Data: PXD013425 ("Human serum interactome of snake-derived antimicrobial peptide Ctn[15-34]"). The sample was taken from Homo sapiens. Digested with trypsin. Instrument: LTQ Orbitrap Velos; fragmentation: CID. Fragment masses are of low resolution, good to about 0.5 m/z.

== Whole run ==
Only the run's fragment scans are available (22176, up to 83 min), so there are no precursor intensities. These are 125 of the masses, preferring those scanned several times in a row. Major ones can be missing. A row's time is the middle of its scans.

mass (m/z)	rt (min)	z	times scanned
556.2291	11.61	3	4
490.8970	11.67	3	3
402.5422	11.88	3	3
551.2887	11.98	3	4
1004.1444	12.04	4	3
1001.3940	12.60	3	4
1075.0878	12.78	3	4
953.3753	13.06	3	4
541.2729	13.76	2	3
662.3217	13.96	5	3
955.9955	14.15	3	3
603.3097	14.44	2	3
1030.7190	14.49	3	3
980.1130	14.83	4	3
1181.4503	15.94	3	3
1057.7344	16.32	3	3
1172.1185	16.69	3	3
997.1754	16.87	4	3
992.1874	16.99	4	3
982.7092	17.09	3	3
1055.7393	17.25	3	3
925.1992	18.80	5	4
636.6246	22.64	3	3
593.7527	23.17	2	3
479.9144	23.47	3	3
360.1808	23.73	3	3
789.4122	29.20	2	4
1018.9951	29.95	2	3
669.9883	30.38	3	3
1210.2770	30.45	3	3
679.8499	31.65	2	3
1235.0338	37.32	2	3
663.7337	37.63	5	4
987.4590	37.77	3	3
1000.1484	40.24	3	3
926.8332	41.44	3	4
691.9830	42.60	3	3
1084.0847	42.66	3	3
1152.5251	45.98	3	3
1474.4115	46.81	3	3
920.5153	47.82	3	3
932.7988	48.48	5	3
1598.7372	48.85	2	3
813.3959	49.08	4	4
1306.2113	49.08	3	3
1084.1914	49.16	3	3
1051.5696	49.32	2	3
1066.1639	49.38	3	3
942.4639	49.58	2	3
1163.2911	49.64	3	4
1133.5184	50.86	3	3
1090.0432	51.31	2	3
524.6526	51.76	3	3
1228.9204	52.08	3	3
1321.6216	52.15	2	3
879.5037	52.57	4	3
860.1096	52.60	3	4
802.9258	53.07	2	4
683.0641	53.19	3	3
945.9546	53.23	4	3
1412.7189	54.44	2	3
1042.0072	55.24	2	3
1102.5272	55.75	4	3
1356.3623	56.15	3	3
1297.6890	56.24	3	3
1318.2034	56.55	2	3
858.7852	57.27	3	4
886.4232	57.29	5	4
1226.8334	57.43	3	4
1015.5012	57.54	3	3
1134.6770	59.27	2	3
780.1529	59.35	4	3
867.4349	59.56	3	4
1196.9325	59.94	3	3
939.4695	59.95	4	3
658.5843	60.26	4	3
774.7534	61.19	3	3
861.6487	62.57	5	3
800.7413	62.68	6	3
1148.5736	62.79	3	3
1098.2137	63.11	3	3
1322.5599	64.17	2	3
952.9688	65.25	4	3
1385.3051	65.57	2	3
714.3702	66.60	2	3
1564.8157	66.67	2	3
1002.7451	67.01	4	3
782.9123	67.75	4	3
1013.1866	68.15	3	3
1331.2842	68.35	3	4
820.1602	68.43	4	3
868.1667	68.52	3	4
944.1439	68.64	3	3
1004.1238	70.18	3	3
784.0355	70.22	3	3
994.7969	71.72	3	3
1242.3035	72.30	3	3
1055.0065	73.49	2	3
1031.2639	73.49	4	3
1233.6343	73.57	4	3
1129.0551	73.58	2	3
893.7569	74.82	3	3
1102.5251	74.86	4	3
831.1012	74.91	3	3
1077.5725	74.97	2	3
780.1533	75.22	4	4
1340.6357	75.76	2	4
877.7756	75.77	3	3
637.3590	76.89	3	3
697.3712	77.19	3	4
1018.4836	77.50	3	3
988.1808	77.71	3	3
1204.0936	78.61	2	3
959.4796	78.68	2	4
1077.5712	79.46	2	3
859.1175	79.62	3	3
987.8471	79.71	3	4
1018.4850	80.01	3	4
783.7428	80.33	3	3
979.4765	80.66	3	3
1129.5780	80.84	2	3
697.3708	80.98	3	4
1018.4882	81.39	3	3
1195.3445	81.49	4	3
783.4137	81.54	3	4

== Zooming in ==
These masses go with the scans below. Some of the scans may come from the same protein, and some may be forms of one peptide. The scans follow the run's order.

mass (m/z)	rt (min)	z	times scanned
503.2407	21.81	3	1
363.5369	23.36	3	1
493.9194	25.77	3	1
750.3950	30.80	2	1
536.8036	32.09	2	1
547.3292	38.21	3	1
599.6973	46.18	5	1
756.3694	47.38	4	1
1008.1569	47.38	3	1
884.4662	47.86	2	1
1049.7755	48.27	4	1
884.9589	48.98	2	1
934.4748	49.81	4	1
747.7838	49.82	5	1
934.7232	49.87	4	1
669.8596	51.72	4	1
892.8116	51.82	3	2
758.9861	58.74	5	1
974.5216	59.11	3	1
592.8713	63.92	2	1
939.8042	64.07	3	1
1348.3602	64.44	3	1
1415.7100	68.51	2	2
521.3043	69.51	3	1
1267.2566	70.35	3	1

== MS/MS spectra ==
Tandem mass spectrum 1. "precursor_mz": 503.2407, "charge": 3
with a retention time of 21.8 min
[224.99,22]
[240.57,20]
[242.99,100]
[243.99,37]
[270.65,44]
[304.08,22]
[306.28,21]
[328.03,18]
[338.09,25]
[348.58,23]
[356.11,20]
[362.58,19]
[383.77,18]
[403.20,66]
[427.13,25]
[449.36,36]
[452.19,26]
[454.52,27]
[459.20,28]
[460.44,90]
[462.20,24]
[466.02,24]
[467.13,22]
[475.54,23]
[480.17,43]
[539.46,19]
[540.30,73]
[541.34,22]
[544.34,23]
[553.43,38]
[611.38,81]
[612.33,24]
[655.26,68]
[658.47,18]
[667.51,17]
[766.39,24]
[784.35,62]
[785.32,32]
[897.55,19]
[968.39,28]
Peak labels: 304.08 (y2 +ER), 403.20 (y3 +V), 540.30 (y4 +H), 270.65 (y4++), 655.26 (y5 +N[Deamidated]), 784.35 (y6 +E), 897.55 (y7 +L), 449.36 (y7++), 460.44 (y11+++), 480.17 (b4), 240.57 (b4++), 611.38 (b5 +M), 306.28 (b5++), 362.58 (b6++ +L), 427.13 (b7++ +E), 968.39 (b8 +N[Deamidated]), 553.43 (b9++ +H), 667.51 (b11++ +VE), 462.20 (b4-H2O), 544.34 (b9-H2O++), 658.47 (b11-H2O++), 452.19 (a4), 541.34 (y4 M+1), 612.33 (b5 M+1), 785.32 (y6 M+1)
What it could be:
* ERGHMLEN[Deamidated]HVER - 99%
Protein: Inter-alpha-trypsin inhibitor heavy chain H1 (ITIH1, P19827)

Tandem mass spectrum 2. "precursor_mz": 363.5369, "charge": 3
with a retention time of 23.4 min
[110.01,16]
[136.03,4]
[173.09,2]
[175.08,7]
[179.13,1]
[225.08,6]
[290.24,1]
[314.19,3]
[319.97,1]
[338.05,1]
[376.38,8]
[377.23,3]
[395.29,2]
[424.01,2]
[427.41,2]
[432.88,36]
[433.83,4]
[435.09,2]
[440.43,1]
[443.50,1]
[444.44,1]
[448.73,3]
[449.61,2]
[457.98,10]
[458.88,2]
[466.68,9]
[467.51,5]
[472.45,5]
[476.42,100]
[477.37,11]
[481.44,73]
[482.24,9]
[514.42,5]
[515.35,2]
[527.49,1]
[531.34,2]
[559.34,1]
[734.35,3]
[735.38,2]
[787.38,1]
Peak labels: 175.08 (y1 +R), 531.34 (y4 +SIR), 376.38 (y6++ +GY), 432.88 (y7++ +I), 476.42 (y8++ +S), 225.08 (b2 +HS), 395.29 (b4 +IG), 457.98 (b8++), 734.35 (y6-NH3), 448.73 (b8-H2O++), 110.01 (imm H), 136.03 (imm Y), 735.38 (y6-NH3 M+1)
What it could be:
* HSIGYSIRR - 99%
Protein: Cadherin-5 (CDH5, P33151)

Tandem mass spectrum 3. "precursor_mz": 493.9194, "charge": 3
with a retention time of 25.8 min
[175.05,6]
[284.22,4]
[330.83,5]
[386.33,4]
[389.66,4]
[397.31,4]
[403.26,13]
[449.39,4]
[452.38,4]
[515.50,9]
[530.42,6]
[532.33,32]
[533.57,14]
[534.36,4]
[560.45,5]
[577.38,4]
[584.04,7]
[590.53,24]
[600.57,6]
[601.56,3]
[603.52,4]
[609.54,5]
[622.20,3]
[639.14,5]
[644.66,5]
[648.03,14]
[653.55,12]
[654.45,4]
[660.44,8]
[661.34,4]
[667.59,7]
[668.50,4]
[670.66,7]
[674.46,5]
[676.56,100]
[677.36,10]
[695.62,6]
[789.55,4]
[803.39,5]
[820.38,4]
Peak labels: 175.05 (y1 +R), 403.26 (y3 +LD), 532.33 (y4 +E), 660.44 (y5 +K), 789.55 (y6 +E), 452.38 (y7++ +N), 590.53 (y9++ +IY), 648.03 (y10++ +D), 676.56 (y11++ +G), 577.38 (b5), 820.38 (b7 +NE), 653.55 (b11++), 284.22 (b3-NH3), 397.31 (b4-NH3), 661.34 (y5 M+1)
What it could be:
* KGDIYNEKELDR - 99%
Protein: Cadherin-5 (CDH5, P33151)

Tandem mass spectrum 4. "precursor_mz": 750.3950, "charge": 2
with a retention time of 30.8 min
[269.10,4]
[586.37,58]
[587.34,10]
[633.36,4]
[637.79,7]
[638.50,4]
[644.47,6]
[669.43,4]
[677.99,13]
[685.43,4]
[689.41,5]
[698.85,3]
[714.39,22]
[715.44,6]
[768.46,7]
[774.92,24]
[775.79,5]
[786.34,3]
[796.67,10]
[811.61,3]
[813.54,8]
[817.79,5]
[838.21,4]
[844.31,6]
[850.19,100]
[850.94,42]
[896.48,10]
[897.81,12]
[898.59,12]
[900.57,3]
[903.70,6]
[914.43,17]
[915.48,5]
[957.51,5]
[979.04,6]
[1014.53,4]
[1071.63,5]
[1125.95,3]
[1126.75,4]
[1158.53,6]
Peak labels: 586.37 (y6), 714.39 (y8 +AG), 811.61 (y9 +P), 689.41 (b5), 786.34 (b6 +P), 914.43 (b8 +AG), 768.46 (b6-H2O), 896.48 (b8-H2O), 587.34 (y6 M+1), 715.44 (y8 M+1), 915.48 (b8 M+1)
What it could be:
* AFWRQPAGPGSGIR - 60%
* another sequence or form - 40%
Protein: Inactive C-alpha-formylglycine-generating enzyme 2 (SUMF2, Q8NBJ7), if the peptide is right

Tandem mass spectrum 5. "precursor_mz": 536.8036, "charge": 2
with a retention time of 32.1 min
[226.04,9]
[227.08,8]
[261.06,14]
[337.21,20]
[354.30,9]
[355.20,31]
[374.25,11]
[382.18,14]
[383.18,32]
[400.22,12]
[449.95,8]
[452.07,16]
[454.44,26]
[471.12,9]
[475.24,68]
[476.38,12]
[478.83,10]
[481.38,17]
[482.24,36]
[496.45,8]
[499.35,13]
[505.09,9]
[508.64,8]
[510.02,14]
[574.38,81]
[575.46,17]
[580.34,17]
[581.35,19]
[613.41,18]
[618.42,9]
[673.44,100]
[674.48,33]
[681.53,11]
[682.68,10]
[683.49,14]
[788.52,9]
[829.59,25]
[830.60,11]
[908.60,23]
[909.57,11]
Peak labels: 261.06 (y2 +NK), 374.25 (y3 +I), 475.24 (y4 +T), 574.38 (y5 +V), 673.44 (y6 +V), 337.21 (y6++), 829.59 (y8 +GV), 400.22 (b4), 499.35 (b5 +V), 226.04 (b2-H2O), 382.18 (b4-H2O), 383.18 (b4-NH3), 481.38 (b5-H2O), 482.24 (b5-NH3), 580.34 (b6-H2O), 581.35 (b6-NH3), 908.60 (b9-H2O), 476.38 (y4 M+1), 575.46 (y5 M+1), 674.48 (y6 M+1), 830.60 (y8 M+1), 909.57 (b9-H2O M+1)
What it could be:
* QDGVVVTINK - 99%
Protein: Inter-alpha-trypsin inhibitor heavy chain H1 (ITIH1, P19827)

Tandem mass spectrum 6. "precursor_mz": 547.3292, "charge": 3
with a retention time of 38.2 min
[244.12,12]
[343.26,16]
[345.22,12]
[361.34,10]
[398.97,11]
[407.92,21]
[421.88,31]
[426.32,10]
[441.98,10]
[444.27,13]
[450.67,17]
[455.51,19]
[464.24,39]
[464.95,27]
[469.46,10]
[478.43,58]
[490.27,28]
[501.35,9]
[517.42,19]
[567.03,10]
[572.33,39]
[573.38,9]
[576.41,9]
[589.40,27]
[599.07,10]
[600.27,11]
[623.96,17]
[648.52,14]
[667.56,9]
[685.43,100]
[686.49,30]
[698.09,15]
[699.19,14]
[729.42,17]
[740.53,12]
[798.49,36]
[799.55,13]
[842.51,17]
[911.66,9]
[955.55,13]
Peak labels: 345.22 (y3 +TPK), 444.27 (y4 +V), 572.33 (y5 +Q), 685.43 (y6 +I), 343.26 (y6++), 798.49 (y7 +I), 911.66 (y8 +L), 501.35 (b4), 600.27 (b5 +V), 729.42 (b6 +E), 842.51 (b7 +L), 421.88 (b7++), 955.55 (b8 +I), 478.43 (b8++), 599.07 (b10++ +IQ), 648.52 (b11++ +V), 469.46 (b8-H2O++), 244.12 (y2 or b2), 573.38 (y5 M+1), 686.49 (y6 M+1), 799.55 (y7 M+1)
What it could be:
* SRKEVELIIQVTPK - 99%
Protein: Vascular cell adhesion protein 1 (VCAM1, P19320)

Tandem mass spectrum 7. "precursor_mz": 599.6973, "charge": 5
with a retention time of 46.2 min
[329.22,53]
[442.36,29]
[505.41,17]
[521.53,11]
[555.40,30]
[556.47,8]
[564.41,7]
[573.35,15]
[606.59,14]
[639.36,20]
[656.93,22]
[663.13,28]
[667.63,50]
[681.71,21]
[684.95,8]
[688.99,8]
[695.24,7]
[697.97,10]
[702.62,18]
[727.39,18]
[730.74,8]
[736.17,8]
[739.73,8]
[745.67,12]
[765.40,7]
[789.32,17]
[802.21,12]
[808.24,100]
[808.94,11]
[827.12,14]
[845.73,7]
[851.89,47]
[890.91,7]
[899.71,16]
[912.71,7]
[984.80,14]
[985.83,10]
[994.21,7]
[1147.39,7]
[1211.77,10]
Peak labels: 329.22 (y3 +GPR), 442.36 (y4 +L), 573.35 (y5 +M), 702.62 (y6 +E), 505.41 (y9++ +PPL), 606.59 (y11++ +DS), 827.12 (y15++), 736.17 (b14++), 695.24 (b20+++), 1147.39 (b22++ +PL), 765.40 (b22+++), 808.24 (b23+++ +E), 851.89 (b24+++ +M), 555.40 (y5-H2O), 984.80 (b19-H2O++), 1211.77 (y11 or b23++), 556.47 (y5-H2O M+1)
What it could be:
* GMADQDGLKPTIDKPSEDSPPLEMLGPR - 90%
Protein: Inter-alpha-trypsin inhibitor heavy chain H1 (ITIH1, P19827)

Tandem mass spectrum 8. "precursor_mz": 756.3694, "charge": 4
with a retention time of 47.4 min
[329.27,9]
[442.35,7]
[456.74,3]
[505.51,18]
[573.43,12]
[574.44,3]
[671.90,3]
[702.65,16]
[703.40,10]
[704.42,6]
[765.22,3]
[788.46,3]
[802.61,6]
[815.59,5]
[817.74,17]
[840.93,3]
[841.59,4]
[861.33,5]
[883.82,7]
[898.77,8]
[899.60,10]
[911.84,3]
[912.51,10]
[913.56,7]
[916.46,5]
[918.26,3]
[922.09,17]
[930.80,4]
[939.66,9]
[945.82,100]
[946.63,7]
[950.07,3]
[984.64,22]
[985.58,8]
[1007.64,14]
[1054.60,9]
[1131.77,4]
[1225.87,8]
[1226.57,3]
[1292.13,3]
Against scan 7, the neutral mass is about 28.00 Da heavier. Recurring here: scan 7's y3, y4, y5 and y9++. Shifted by that mass, divided by the ion's charge: that scan's b23+++ to 817.74.
Peak labels: 329.27 (y3 +GPR), 442.35 (y4 +L), 573.43 (y5 +M), 815.59 (y7 +LE), 912.51 (y8 +P), 456.74 (y8++), 505.51 (y9++ +P), 922.09 (y25+++), 945.82 (y26+++ +A), 788.46 (b8), 916.46 (b9 +K), 671.90 (b13++), 950.07 (b18++), 1007.64 (b19++ +S[Formyl]), 1225.87 (b23++), 817.74 (b23+++), 939.66 (y26-H2O+++), 574.44 (y5 M+1), 913.56 (y8 M+1)
What it could be:
* GMADQDGLKPTIDKPSEDS[Formyl]PPLEMLGPR - 60%
* GMADQDGLKPTIDKPS[Formyl]EDSPPLEMLGPR - 25%
* another sequence or form - 15%
Protein: Inter-alpha-trypsin inhibitor heavy chain H1 (ITIH1, P19827)

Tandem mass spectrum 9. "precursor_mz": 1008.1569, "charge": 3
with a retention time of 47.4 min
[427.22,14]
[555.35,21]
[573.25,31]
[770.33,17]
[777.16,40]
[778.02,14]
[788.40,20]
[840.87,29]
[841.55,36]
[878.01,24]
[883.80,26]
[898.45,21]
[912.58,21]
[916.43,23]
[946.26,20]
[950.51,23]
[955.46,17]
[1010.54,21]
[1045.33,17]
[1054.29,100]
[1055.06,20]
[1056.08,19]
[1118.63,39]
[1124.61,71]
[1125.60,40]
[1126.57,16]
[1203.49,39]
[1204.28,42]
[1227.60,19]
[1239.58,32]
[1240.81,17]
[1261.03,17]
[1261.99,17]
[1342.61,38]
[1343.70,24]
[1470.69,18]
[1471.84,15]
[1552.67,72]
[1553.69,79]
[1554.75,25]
Peak labels: 573.25 (y5), 912.58 (y8 +PLE), 1124.61 (y10 +S[Formyl]P), 1239.58 (y11 +D), 1552.67 (y14 +PSE), 777.16 (y14++), 955.46 (y17++ +IDK), 1054.29 (y19++ +PT), 1203.49 (y22++ +GLK), 1261.03 (y23++ +D), 788.40 (b8), 916.43 (b9 +K), 1227.60 (b12 +PTI), 1342.61 (b13 +D), 1470.69 (b14 +K), 770.33 (b8-H2O), 840.87 (y15++ or y23+++), 898.45 (y16++ or b9-H2O), 1125.60 (y10 M+1), 1343.70 (b13 M+1), 1471.84 (b14 M+1), 1553.69 (y14 M+1)
What it could be:
* GMADQDGLKPTIDKPSEDS[Formyl]PPLEMLGPR - 35%
* another sequence or form - 65%
Protein: Inter-alpha-trypsin inhibitor heavy chain H1 (ITIH1, P19827), if the peptide is right

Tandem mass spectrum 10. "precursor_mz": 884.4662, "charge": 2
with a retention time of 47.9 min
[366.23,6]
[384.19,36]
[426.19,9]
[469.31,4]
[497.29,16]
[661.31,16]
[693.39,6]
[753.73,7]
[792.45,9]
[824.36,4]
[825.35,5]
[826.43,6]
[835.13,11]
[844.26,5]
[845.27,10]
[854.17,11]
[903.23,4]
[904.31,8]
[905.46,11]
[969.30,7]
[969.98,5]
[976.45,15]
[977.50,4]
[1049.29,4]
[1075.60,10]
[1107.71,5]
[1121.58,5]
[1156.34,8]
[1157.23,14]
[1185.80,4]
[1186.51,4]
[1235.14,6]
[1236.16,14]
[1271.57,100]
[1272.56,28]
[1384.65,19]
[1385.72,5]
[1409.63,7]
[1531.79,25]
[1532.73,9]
Peak labels: 661.31 (y6), 976.45 (y9 +ISD), 1075.60 (y10 +V), 1271.57 (y12 +PV), 1384.65 (y13 +L), 1531.79 (y14 +F), 835.13 (y15++ +H), 384.19 (b3 +VHF), 497.29 (b4 +L), 693.39 (b6 +PV), 792.45 (b7 +V), 905.46 (b8 +I), 1107.71 (b10 +SD), 1409.63 (b13 +NGM), 845.27 (y8-H2O), 366.23 (b3-H2O), 469.31 (a4), 977.50 (y9 M+1), 1272.56 (y12 M+1), 1385.72 (y13 M+1), 1532.73 (y14 M+1)
What it could be:
* VHFLPVVISDNGMPSR - 99%
Protein: Cadherin-5 (CDH5, P33151)

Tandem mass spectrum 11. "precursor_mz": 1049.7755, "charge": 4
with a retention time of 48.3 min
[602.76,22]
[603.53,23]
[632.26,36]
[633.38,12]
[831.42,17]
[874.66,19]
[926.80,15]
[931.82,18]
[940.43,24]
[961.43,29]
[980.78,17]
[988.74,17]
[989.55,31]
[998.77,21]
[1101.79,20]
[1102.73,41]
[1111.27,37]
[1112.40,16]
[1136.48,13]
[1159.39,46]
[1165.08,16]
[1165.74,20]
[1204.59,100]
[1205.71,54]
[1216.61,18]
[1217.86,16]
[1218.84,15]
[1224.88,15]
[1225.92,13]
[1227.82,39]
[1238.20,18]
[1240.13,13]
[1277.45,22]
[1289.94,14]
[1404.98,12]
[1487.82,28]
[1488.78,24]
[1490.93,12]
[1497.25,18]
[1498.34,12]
Peak labels: 632.26 (y5), 831.42 (y7 +AK), 1204.59 (y10 +PEF), 602.76 (y10++), 874.66 (y15++), 1102.73 (y19++), 1159.39 (y20++ +I), 1227.82 (y21++ +H), 1277.45 (y22++ +V), 1490.93 (y26++), 1165.08 (y31+++), 1217.86 (y33+++ +GT), 940.43 (b18++), 1111.27 (b21++ +IEV), 1289.94 (b24++ +LDE), 961.43 (y8-NH3), 633.38 (y5 M+1), 1205.71 (y10 M+1)
What it could be:
* ELDSTGTPTGKESIVQVHIEVLDENDNAPEFAKPYQPK - 90%
Protein: Cadherin-5 (CDH5, P33151)

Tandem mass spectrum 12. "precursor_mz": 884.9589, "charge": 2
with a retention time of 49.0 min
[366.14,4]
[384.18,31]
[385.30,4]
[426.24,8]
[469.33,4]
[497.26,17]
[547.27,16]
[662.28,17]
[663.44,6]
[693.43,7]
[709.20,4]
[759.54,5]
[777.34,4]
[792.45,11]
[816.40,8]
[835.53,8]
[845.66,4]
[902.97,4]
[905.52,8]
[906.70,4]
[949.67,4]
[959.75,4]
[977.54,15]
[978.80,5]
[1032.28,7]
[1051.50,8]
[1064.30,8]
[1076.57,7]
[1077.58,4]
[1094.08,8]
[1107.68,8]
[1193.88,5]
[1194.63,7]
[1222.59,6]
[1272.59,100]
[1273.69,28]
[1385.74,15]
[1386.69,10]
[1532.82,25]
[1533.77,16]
Against scan 10, this peptide measures about 0.99 Da heavier. Recurring here: that scan's b3, b4, b6, b7, b8, b10 and y15++.
Peak labels: 547.27 (y5), 662.28 (y6 +N[Deamidated]), 777.34 (y7 +D), 977.54 (y9 +IS), 1076.57 (y10 +V), 1272.59 (y12 +PV), 1385.74 (y13 +L), 1532.82 (y14 +F), 835.53 (y15++ +H), 384.18 (b3 +VHF), 497.26 (b4 +L), 693.43 (b6 +PV), 792.45 (b7 +V), 905.52 (b8 +I), 1107.68 (b10 +SD), 1222.59 (b11 +N[Deamidated]), 366.14 (b3-H2O), 469.33 (a4), 1194.63 (a11), 385.30 (b3 M+1), 663.44 (y6 M+1), 906.70 (b8 M+1), 1077.58 (y10 M+1), 1273.69 (y12 M+1), 1386.69 (y13 M+1), 1533.77 (y14 M+1)
What it could be:
* VHFLPVVISDN[Deamidated]GMPSR - 99%
Protein: Cadherin-5 (CDH5, P33151)

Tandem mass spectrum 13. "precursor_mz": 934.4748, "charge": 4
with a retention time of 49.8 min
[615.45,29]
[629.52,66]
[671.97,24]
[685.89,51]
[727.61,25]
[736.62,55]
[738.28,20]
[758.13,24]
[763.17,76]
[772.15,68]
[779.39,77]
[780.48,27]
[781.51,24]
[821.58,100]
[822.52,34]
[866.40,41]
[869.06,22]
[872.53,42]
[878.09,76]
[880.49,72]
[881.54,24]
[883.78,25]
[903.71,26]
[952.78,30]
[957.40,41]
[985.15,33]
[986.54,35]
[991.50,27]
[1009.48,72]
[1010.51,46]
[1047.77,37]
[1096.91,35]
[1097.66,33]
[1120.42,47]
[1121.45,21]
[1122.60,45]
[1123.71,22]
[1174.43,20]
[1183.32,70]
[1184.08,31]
Peak labels: 779.39 (y7), 880.49 (y8 +T), 1009.48 (y9 +E), 1122.60 (y10 +L), 883.78 (y16++), 1096.91 (y20++), 1183.32 (y22++ +TA), 872.53 (y24+++ +HL), 957.40 (b8), 1120.42 (b9 +Y), 629.52 (b10++ +H), 685.89 (b11++ +L), 736.62 (b12++ +T), 821.58 (b14++ +AV), 878.09 (b15++ +I), 985.15 (b17++ +VD), 738.28 (b19+++ +KD), 952.78 (b25+++), 1047.77 (y19++ or b28+++), 780.48 (y7 M+1), 881.54 (y8 M+1), 1010.51 (y9 M+1), 1121.45 (b9 M+1), 1123.71 (y10 M+1)
What it could be:
* LDRENISEYHLTAVIVDKDTGENLETPSSFTIK - 90%
Protein: Cadherin-5 (CDH5, P33151)

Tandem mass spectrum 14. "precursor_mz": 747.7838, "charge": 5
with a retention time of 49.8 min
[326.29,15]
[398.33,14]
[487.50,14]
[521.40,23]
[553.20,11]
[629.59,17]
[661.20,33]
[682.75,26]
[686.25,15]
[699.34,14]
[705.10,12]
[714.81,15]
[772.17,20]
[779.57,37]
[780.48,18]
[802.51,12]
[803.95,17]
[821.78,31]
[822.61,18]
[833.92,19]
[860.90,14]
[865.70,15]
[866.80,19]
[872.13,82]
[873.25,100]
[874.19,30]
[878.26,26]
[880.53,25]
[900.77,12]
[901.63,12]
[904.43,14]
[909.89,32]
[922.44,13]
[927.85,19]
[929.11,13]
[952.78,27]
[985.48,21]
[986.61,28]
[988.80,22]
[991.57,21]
Same neutral mass as scan 13, at another charge and at about the same time. Recurring here: that scan's b10++, b11++, b14++, b15++, b17++, b25+++, y7 and y8.
Peak labels: 779.57 (y7), 880.53 (y8 +T), 661.20 (y18+++), 629.59 (b10++), 686.25 (b11++ +L), 821.78 (b14++ +TAV), 878.26 (b15++ +I), 927.85 (b16++ +V), 985.48 (b17++ +D), 872.13 (b23+++), 909.89 (b24+++ +L), 952.78 (b25+++ +E), 986.61 (b26+++ +T), 772.17 (b13++ or b20+++), 780.48 (y7 M+1)
What it could be:
* LDRENISEYHLTAVIVDKDTGENLETPSSFTIK - 90%
Protein: Cadherin-5 (CDH5, P33151)

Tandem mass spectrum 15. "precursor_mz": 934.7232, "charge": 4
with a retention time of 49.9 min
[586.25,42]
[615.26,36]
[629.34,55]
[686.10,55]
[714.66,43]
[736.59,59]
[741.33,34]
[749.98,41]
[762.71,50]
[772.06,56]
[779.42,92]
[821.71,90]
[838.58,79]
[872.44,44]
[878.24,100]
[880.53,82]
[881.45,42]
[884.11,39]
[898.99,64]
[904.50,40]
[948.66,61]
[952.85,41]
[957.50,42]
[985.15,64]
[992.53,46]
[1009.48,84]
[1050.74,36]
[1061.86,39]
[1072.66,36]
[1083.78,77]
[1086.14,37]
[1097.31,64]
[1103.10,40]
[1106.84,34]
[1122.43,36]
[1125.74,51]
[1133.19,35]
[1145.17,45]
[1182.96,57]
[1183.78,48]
Relative to scan 14, the neutral mass is about 0.98 Da heavier. Shared peaks include that scan's b17++, y7 and y8.
Peak labels: 779.42 (y7), 880.53 (y8 +T), 1009.48 (y9 +E), 1122.43 (y10 +L), 1133.19 (y21++), 741.33 (b6), 957.50 (b8 +SE), 736.59 (b12++), 985.15 (b17++), 1106.84 (b19++ +KD), 772.06 (b13++ or b20+++), 881.45 (y8 M+1)
What it could be:
* LDRENISEYHLTAVIVDKDTGEN[Deamidated]LETPSSFTIK - 60%
* LDRENISEYHLTAVIVDKDTGENLETPSSFTIK isolated at M+1 - 15%
* another sequence or form - 25%
Protein: Cadherin-5 (CDH5, P33151), if the peptide is right

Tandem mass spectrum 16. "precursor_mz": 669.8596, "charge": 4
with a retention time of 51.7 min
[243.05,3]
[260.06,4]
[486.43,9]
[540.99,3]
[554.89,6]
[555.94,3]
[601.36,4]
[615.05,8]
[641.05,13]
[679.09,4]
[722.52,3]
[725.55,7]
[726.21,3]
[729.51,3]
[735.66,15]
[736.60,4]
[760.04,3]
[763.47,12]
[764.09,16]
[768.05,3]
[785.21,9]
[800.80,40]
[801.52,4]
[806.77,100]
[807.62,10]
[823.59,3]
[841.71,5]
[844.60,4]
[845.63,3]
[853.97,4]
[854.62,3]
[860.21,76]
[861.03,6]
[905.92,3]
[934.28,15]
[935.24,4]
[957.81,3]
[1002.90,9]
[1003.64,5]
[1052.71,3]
Peak labels: 486.43 (y4), 601.36 (y5 +D), 729.51 (y6 +K), 844.60 (y7 +D), 615.05 (y11++), 679.09 (y12++ +Q), 735.66 (y13++ +L), 785.21 (y14++ +V), 841.71 (y15++ +L), 905.92 (y16++ +Q), 934.28 (y17++ +G), 1002.90 (y18++ +H), 806.77 (y22+++), 260.06 (b2 +VC[Carbamidomethyl]), 554.89 (b10++), 800.80 (y22-H2O+++), 763.47 (y21+++ or b21-NH3+++), 860.21 (y23+++ or b16++), 845.63 (y7 M+1)
What it could be:
* VC[Carbamidomethyl]ENAVHGQLVLQISAIDKDITPR - 99%
Protein: Cadherin-5 (CDH5, P33151)

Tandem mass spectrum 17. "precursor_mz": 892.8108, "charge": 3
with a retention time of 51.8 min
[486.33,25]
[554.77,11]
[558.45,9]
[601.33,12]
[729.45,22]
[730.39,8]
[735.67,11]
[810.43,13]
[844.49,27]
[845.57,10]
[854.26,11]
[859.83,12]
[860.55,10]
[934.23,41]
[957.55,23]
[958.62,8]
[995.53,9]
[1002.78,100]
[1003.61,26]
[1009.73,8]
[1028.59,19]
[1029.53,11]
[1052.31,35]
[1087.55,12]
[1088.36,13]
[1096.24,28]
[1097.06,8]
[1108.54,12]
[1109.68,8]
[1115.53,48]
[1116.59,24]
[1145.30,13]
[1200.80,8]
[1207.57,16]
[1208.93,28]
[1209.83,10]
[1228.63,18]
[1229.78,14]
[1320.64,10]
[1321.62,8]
Same neutral mass as scan 16, in a different charge state and at about the same time. The peaks in common include that scan's b10++, y4, y5, y6, y7, y13++, y17++ and y18++.
Peak labels: 486.33 (y4), 601.33 (y5 +D), 729.45 (y6 +K), 844.49 (y7 +D), 957.55 (y8 +I), 1028.59 (y9 +A), 1115.53 (y10 +S), 558.45 (y10++), 1228.63 (y11 +I), 735.67 (y13++ +LQ), 934.23 (y17++), 1002.78 (y18++ +H), 1052.31 (y19++ +V), 810.43 (b7), 995.53 (b9 +GQ), 1108.54 (b10 +L), 554.77 (b10++), 1207.57 (b11 +V), 1320.64 (b12 +L), 860.55 (b16++), 1096.24 (b20++), 730.39 (y6 M+1), 845.57 (y7 M+1), 958.62 (y8 M+1), 1029.53 (y9 M+1), 1109.68 (b10 M+1), 1116.59 (y10 M+1), 1229.78 (y11 M+1), 1321.62 (b12 M+1)
What it could be:
* VC[Carbamidomethyl]ENAVHGQLVLQISAIDKDITPR - 99%
Protein: Cadherin-5 (CDH5, P33151)

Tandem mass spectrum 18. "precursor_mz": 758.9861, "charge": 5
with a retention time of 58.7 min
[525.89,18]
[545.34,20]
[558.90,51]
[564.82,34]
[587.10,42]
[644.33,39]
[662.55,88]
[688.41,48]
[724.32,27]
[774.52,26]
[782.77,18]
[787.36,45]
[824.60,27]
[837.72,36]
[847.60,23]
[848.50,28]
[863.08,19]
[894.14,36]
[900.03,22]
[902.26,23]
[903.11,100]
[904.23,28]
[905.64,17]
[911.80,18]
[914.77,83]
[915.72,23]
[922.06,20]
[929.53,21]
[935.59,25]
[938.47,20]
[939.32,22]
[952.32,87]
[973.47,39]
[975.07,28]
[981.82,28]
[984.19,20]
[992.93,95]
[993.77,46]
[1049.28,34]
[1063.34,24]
Peak labels: 688.41 (y6), 848.50 (y7 +C[Carbamidomethyl]), 935.59 (y8 +S), 992.93 (y16++), 662.55 (y16+++), 973.47 (y24+++), 545.34 (b4), 644.33 (b5 +V), 903.11 (b15++), 914.77 (b22+++), 952.32 (b23+++ +L), 724.32 (b6-NH3), 863.08 (y14++ or y21+++), 1049.28 (y26+++ or y17++)
What it could be:
* KWVMVPMMSLHHLTIPYFRDEELSC[Carbamidomethyl]TVVELK isolated at M+2 - 90%
Protein: Alpha-1-antichymotrypsin (SERPINA3, P01011)

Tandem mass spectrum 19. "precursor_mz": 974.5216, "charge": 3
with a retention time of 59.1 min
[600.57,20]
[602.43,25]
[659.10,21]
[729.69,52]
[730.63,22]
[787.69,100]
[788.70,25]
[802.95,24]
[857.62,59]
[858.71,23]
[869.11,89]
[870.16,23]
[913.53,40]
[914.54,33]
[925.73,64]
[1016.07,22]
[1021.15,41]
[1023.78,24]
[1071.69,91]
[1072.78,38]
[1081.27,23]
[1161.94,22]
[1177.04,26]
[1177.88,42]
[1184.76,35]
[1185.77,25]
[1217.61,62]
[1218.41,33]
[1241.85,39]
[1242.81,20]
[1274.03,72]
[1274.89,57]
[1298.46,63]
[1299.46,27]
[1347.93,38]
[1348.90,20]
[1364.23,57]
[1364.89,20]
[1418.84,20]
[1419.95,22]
Peak labels: 600.57 (y5), 729.69 (y6 +E), 857.62 (y7 +Q), 1071.69 (y9 +TI), 1184.76 (y10 +L), 1347.93 (y11 +Y), 1418.84 (y12 +A), 802.95 (y13++ +W), 1177.88 (y19++), 1364.23 (y22++ +MLE), 1161.94 (b19++), 730.63 (y6 M+1), 858.71 (y7 M+1), 1072.78 (y9 M+1), 1185.77 (y10 M+1), 1348.90 (y11 M+1), 1419.95 (y12 M+1)
What it could be:
* GHMLEN[Deamidated]HVERLWAYLTIQELLAKR - 45%
* GHMLENHVERLWAYLTIQELLAKR isolated at M+1 - 30%
* GHMLENHVER[Deamidated]LWAYLTIQELLAKR - 20%
Protein: Inter-alpha-trypsin inhibitor heavy chain H1 (ITIH1, P19827)

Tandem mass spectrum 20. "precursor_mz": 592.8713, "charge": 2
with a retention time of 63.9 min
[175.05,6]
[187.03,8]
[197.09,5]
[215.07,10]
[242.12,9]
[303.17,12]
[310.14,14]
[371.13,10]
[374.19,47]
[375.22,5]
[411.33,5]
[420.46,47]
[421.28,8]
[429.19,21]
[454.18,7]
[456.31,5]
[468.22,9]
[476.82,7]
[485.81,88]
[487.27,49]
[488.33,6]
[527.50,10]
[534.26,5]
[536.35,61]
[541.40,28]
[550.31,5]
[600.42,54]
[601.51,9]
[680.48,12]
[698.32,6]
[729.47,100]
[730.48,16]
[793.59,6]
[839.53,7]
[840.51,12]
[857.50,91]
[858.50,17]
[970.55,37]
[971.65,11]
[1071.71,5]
Peak labels: 175.05 (y1 +R), 303.17 (y2 +K), 374.19 (y3 +A), 487.27 (y4 +L), 600.42 (y5 +L), 729.47 (y6 +E), 857.50 (y7 +Q), 429.19 (y7++), 970.55 (y8 +I), 485.81 (y8++), 1071.71 (y9 +T), 536.35 (y9++), 215.07 (b2 +LT), 456.31 (b4 +IQ), 698.32 (b6 +EL), 839.53 (y7-H2O), 840.51 (y7-NH3), 420.46 (y7-H2O++), 476.82 (y8-H2O++), 527.50 (y9-H2O++), 197.09 (b2-H2O), 310.14 (b3-H2O), 680.48 (b6-H2O), 793.59 (b7-H2O), 187.03 (a2), 375.22 (y3 M+1), 488.33 (y4 M+1), 601.51 (y5 M+1), 730.48 (y6 M+1), 858.50 (y7 M+1), 971.65 (y8 M+1)
What it could be:
* LTIQELLAKR - 99%
Protein: Inter-alpha-trypsin inhibitor heavy chain H1 (ITIH1, P19827)

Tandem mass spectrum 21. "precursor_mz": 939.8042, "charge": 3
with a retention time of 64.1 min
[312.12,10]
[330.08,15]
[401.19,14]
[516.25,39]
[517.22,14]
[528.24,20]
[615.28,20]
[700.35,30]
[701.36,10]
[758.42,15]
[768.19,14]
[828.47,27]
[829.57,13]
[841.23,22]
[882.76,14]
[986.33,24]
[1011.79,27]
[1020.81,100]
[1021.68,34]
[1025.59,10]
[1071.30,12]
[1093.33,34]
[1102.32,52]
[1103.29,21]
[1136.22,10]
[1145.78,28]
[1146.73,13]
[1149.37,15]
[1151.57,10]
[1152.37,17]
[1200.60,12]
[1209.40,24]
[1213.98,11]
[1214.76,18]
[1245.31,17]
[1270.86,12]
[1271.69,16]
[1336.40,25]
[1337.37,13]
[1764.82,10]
Peak labels: 528.24 (y4), 700.35 (y6 +GD), 828.47 (y7 +K), 841.23 (y14++), 1020.81 (y17++ +PFD), 1102.32 (y18++ +Y), 1209.40 (y20++ +DV), 330.08 (b3 +C[Pyro-carbamidomethyl]SV), 401.19 (b4 +A), 516.25 (b5 +D), 615.28 (b6 +V), 882.76 (b15++), 1145.78 (b20++), 1213.98 (b21++ +H), 1270.86 (b22++ +L), 1336.40 (b23++ +M), 1011.79 (y17-H2O++), 1093.33 (y18-H2O++), 312.12 (b3-H2O), 768.19 (y19+++ or b13++), 1151.57 (y19++ or y10-H2O), 1200.60 (y20-NH3++ or y20-H2O++), 517.22 (b5 M+1), 701.36 (y6 M+1), 829.57 (y7 M+1)
What it could be:
* C[Pyro-carbamidomethyl]SVADVYPFDRLEIDLLKGDHLMK - 85%
* another sequence or form - 15%
Protein: Vascular cell adhesion protein 1 (VCAM1, P19320)

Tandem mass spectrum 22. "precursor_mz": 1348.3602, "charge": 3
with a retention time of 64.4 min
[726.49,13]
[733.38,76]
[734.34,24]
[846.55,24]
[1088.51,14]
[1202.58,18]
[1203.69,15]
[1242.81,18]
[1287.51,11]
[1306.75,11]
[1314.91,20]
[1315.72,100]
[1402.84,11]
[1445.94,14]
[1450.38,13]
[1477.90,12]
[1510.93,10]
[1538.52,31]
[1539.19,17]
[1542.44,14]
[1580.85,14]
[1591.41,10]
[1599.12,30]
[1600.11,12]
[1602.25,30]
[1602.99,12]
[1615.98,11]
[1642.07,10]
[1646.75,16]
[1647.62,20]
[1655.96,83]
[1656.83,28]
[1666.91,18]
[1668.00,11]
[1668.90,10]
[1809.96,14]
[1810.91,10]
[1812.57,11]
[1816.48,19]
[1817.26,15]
Peak labels: 733.38 (y7), 846.55 (y8 +I), 1088.51 (y10 +EI), 1202.58 (y11 +N), 1580.85 (y14 +LQH), 1810.91 (y16 +TQ[Deamidated]), 1402.84 (y24++), 1538.52 (y27++ +GQS), 1602.99 (y28++ +K), 1599.12 (b28++), 1655.96 (b29++ +I), 1812.57 (b32++ +PSE), 1809.96 (b17-NH3), 734.34 (y7 M+1), 1203.69 (y11 M+1)
What it could be:
* ALILGELEKGQSQFQALC[Carbamidomethyl]FVTQ[Deamidated]LQHNEIIPSEAMAK - 20%
* ALILGELEKGQSQFQ[Deamidated]ALC[Carbamidomethyl]FVTQLQHNEIIPSEAMAK - 10%
* ALILGELEKGQSQ[Deamidated]FQALC[Carbamidomethyl]FVTQLQHNEIIPSEAMAK - 10%
* ALILGELEKGQ[Deamidated]SQFQALC[Carbamidomethyl]FVTQLQHNEIIPSEAMAK - 10%
* another sequence or form - 50%
Protein: Out at first protein homolog (OAF, Q86UD1), if the peptide is right

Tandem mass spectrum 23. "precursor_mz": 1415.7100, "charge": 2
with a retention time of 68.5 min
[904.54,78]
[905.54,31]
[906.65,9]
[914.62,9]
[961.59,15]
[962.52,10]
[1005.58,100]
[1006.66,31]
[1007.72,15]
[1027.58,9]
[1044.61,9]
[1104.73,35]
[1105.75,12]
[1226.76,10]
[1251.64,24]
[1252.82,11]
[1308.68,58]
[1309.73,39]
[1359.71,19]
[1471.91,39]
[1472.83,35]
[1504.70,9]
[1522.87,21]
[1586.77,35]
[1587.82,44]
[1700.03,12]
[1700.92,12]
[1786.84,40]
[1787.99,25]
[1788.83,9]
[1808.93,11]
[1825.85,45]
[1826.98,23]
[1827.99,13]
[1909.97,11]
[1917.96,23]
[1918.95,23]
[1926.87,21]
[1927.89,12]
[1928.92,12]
Peak labels: 904.54 (y8), 1005.58 (y9 +T), 1104.73 (y10 +V), 1251.64 (y11 +F), 1308.68 (y12 +G), 1471.91 (y13 +Y), 1586.77 (y14 +D), 1700.03 (y15 +L), 1786.84 (y16 +S), 1917.96 (y17 +M), 1044.61 (b10), 1359.71 (b13 +SLD), 1522.87 (b14 +Y), 1825.85 (b17 +GFV), 1926.87 (b18 +T), 1027.58 (b10-NH3), 1226.76 (b12-H2O), 1504.70 (b14-H2O), 1808.93 (b17-NH3), 1909.97 (b18-NH3), 905.54 (y8 M+1), 1006.66 (y9 M+1), 1105.75 (y10 M+1), 1252.82 (y11 M+1), 1309.73 (y12 M+1), 1472.83 (y13 M+1), 1700.92 (y15 M+1), 1787.99 (y16 M+1), 1826.98 (b17 M+1), 1918.95 (y17 M+1), 1927.89 (b18 M+1)
What it could be:
* ANLSSQALQMSLDYGFVTPLTSMSIR - 90%
Protein: Inter-alpha-trypsin inhibitor heavy chain H1 (ITIH1, P19827)

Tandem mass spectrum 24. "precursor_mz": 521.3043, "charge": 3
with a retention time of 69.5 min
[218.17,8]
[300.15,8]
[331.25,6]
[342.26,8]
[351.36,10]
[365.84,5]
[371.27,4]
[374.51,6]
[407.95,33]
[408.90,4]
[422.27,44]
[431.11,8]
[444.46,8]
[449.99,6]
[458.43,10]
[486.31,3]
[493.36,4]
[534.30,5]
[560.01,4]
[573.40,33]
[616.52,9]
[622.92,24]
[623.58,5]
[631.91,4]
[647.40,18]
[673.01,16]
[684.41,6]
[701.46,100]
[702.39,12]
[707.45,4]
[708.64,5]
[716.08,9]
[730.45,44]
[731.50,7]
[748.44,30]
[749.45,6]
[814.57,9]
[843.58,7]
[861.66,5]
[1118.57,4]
Peak labels: 218.17 (y2 +AK), 331.25 (y3 +L), 444.46 (y4 +L), 573.40 (y5 +E), 701.46 (y6 +Q), 351.36 (y6++), 814.57 (y7 +I), 407.95 (y7++), 458.43 (y8++ +T), 631.91 (y11++ +AYL), 300.15 (b2 +LW), 371.27 (b3 +A), 534.30 (b4 +Y), 647.40 (b5 +L), 748.44 (b6 +T), 861.66 (b7 +I), 1118.57 (b9 +QE), 560.01 (b9++), 616.52 (b10++ +L), 673.01 (b11++ +L), 708.64 (b12++ +A), 684.41 (y6-NH3), 342.26 (y6-H2O++), 622.92 (y11-H2O++), 716.08 (y12-H2O++), 730.45 (b6-H2O), 365.84 (b6-H2O++), 843.58 (b7-H2O), 422.27 (b7-H2O++), 486.31 (b8-H2O++), 702.39 (y6 M+1), 731.50 (b6-H2O M+1), 749.45 (b6 M+1)
What it could be:
* LWAYLTIQELLAK - 99%
Protein: Inter-alpha-trypsin inhibitor heavy chain H1 (ITIH1, P19827)

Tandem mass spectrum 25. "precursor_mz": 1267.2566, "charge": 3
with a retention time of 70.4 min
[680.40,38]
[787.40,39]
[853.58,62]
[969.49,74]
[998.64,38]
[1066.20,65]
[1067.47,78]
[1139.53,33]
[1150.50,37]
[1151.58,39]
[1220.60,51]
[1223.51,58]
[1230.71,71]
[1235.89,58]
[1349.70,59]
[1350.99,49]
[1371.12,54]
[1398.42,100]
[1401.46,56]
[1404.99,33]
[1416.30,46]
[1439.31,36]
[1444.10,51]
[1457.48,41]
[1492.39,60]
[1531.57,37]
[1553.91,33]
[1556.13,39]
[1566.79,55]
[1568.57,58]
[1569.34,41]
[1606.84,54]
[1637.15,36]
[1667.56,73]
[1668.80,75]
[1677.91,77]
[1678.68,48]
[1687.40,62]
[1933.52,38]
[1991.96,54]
Peak labels: 853.58 (y8), 1067.47 (y10 +VD), 1230.71 (y11 +Y), 1531.57 (y13 +N[Deamidated]W), 1066.20 (y18++), 1457.48 (y25++), 1556.13 (y27++ +VV), 787.40 (b7), 1667.56 (b15), 1416.30 (b24++)
What it could be:
* TPEVTC[Carbamidomethyl]VVVDVSHEDPEVQFN[Deamidated]WYVDGVEVHNAK isolated at M+1 - 50%
* TPEVTC[Carbamidomethyl]VVVDVSHEDPEVQ[Deamidated]FNWYVDGVEVHNAK isolated at M+1 - 10%
* another sequence or form - 40%
Protein: Immunoglobulin heavy constant gamma 2 (IGHG2, P01859), if the peptide is right

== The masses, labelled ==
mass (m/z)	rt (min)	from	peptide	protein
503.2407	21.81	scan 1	ERGHMLEN[Deamidated]HVER	ITIH1
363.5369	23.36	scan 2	HSIGYSIRR	CDH5
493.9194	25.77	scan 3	KGDIYNEKELDR	CDH5
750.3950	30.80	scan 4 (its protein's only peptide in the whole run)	AFWRQPAGPGSGIR (uncertain)	SUMF2, if the peptide is right (rests on one peptide)
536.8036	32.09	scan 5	QDGVVVTINK	ITIH1
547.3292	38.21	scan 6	SRKEVELIIQVTPK	VCAM1
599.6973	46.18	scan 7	GMADQDGLKPTIDKPSEDSPPLEMLGPR	ITIH1
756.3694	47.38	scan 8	GMADQDGLKPTIDKPSEDS[Formyl]PPLEMLGPR (site uncertain)	ITIH1
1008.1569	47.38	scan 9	GMADQDGLKPTIDKPSEDS[Formyl]PPLEMLGPR (only a guess)	ITIH1, if the peptide is right
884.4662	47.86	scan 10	VHFLPVVISDNGMPSR	CDH5
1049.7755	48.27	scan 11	ELDSTGTPTGKESIVQVHIEVLDENDNAPEFAKPYQPK	CDH5
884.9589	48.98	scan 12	VHFLPVVISDN[Deamidated]GMPSR	CDH5
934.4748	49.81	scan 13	LDRENISEYHLTAVIVDKDTGENLETPSSFTIK	CDH5
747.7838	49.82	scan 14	LDRENISEYHLTAVIVDKDTGENLETPSSFTIK	CDH5
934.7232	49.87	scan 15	LDRENISEYHLTAVIVDKDTGEN[Deamidated]LETPSSFTIK (uncertain)	CDH5, if the peptide is right
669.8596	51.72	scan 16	VC[Carbamidomethyl]ENAVHGQLVLQISAIDKDITPR	CDH5
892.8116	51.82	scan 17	VC[Carbamidomethyl]ENAVHGQLVLQISAIDKDITPR	CDH5
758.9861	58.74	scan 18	KWVMVPMMSLHHLTIPYFRDEELSC[Carbamidomethyl]TVVELK isolated at M+2	SERPINA3
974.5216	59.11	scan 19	GHMLEN[Deamidated]HVERLWAYLTIQELLAKR (modification uncertain)	ITIH1
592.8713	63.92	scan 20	LTIQELLAKR	ITIH1
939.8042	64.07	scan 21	C[Pyro-carbamidomethyl]SVADVYPFDRLEIDLLKGDHLMK	VCAM1
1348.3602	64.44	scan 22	ALILGELEKGQSQFQALC[Carbamidomethyl]FVTQ[Deamidated]LQHNEIIPSEAMAK (only a guess)	OAF, if the peptide is right
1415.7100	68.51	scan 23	ANLSSQALQMSLDYGFVTPLTSMSIR	ITIH1
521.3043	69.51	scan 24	LWAYLTIQELLAK	ITIH1
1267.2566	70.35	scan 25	TPEVTC[Carbamidomethyl]VVVDVSHEDPEVQFN[Deamidated]WYVDGVEVHNAK isolated at M+1 (uncertain)	IGHG2, if the peptide is right

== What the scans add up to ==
- Scans 1, 5, 7, 8, 19, 20, 23 and 24: 7 peptides of Inter-alpha-trypsin inhibitor heavy chain H1 (ITIH1, P19827). These scans cover residues 553-578, 587-640 and 772-781 of its 911 residues. Scan 9 may belong here too.
- Scans 2, 3, 10, 11, 12, 13, 14, 16 and 17: 6 peptides of Cadherin-5 (CDH5, P33151). These scans cover residues 108-140, 403-411, 424-435, 449-510 and 550-565 of its 784 residues. Scan 15 may belong here too.
- Scans 6 and 21: 2 peptides of Vascular cell adhesion protein 1 (VCAM1, P19320). These scans cover residues 137-160 and 588-601 of its 739 residues.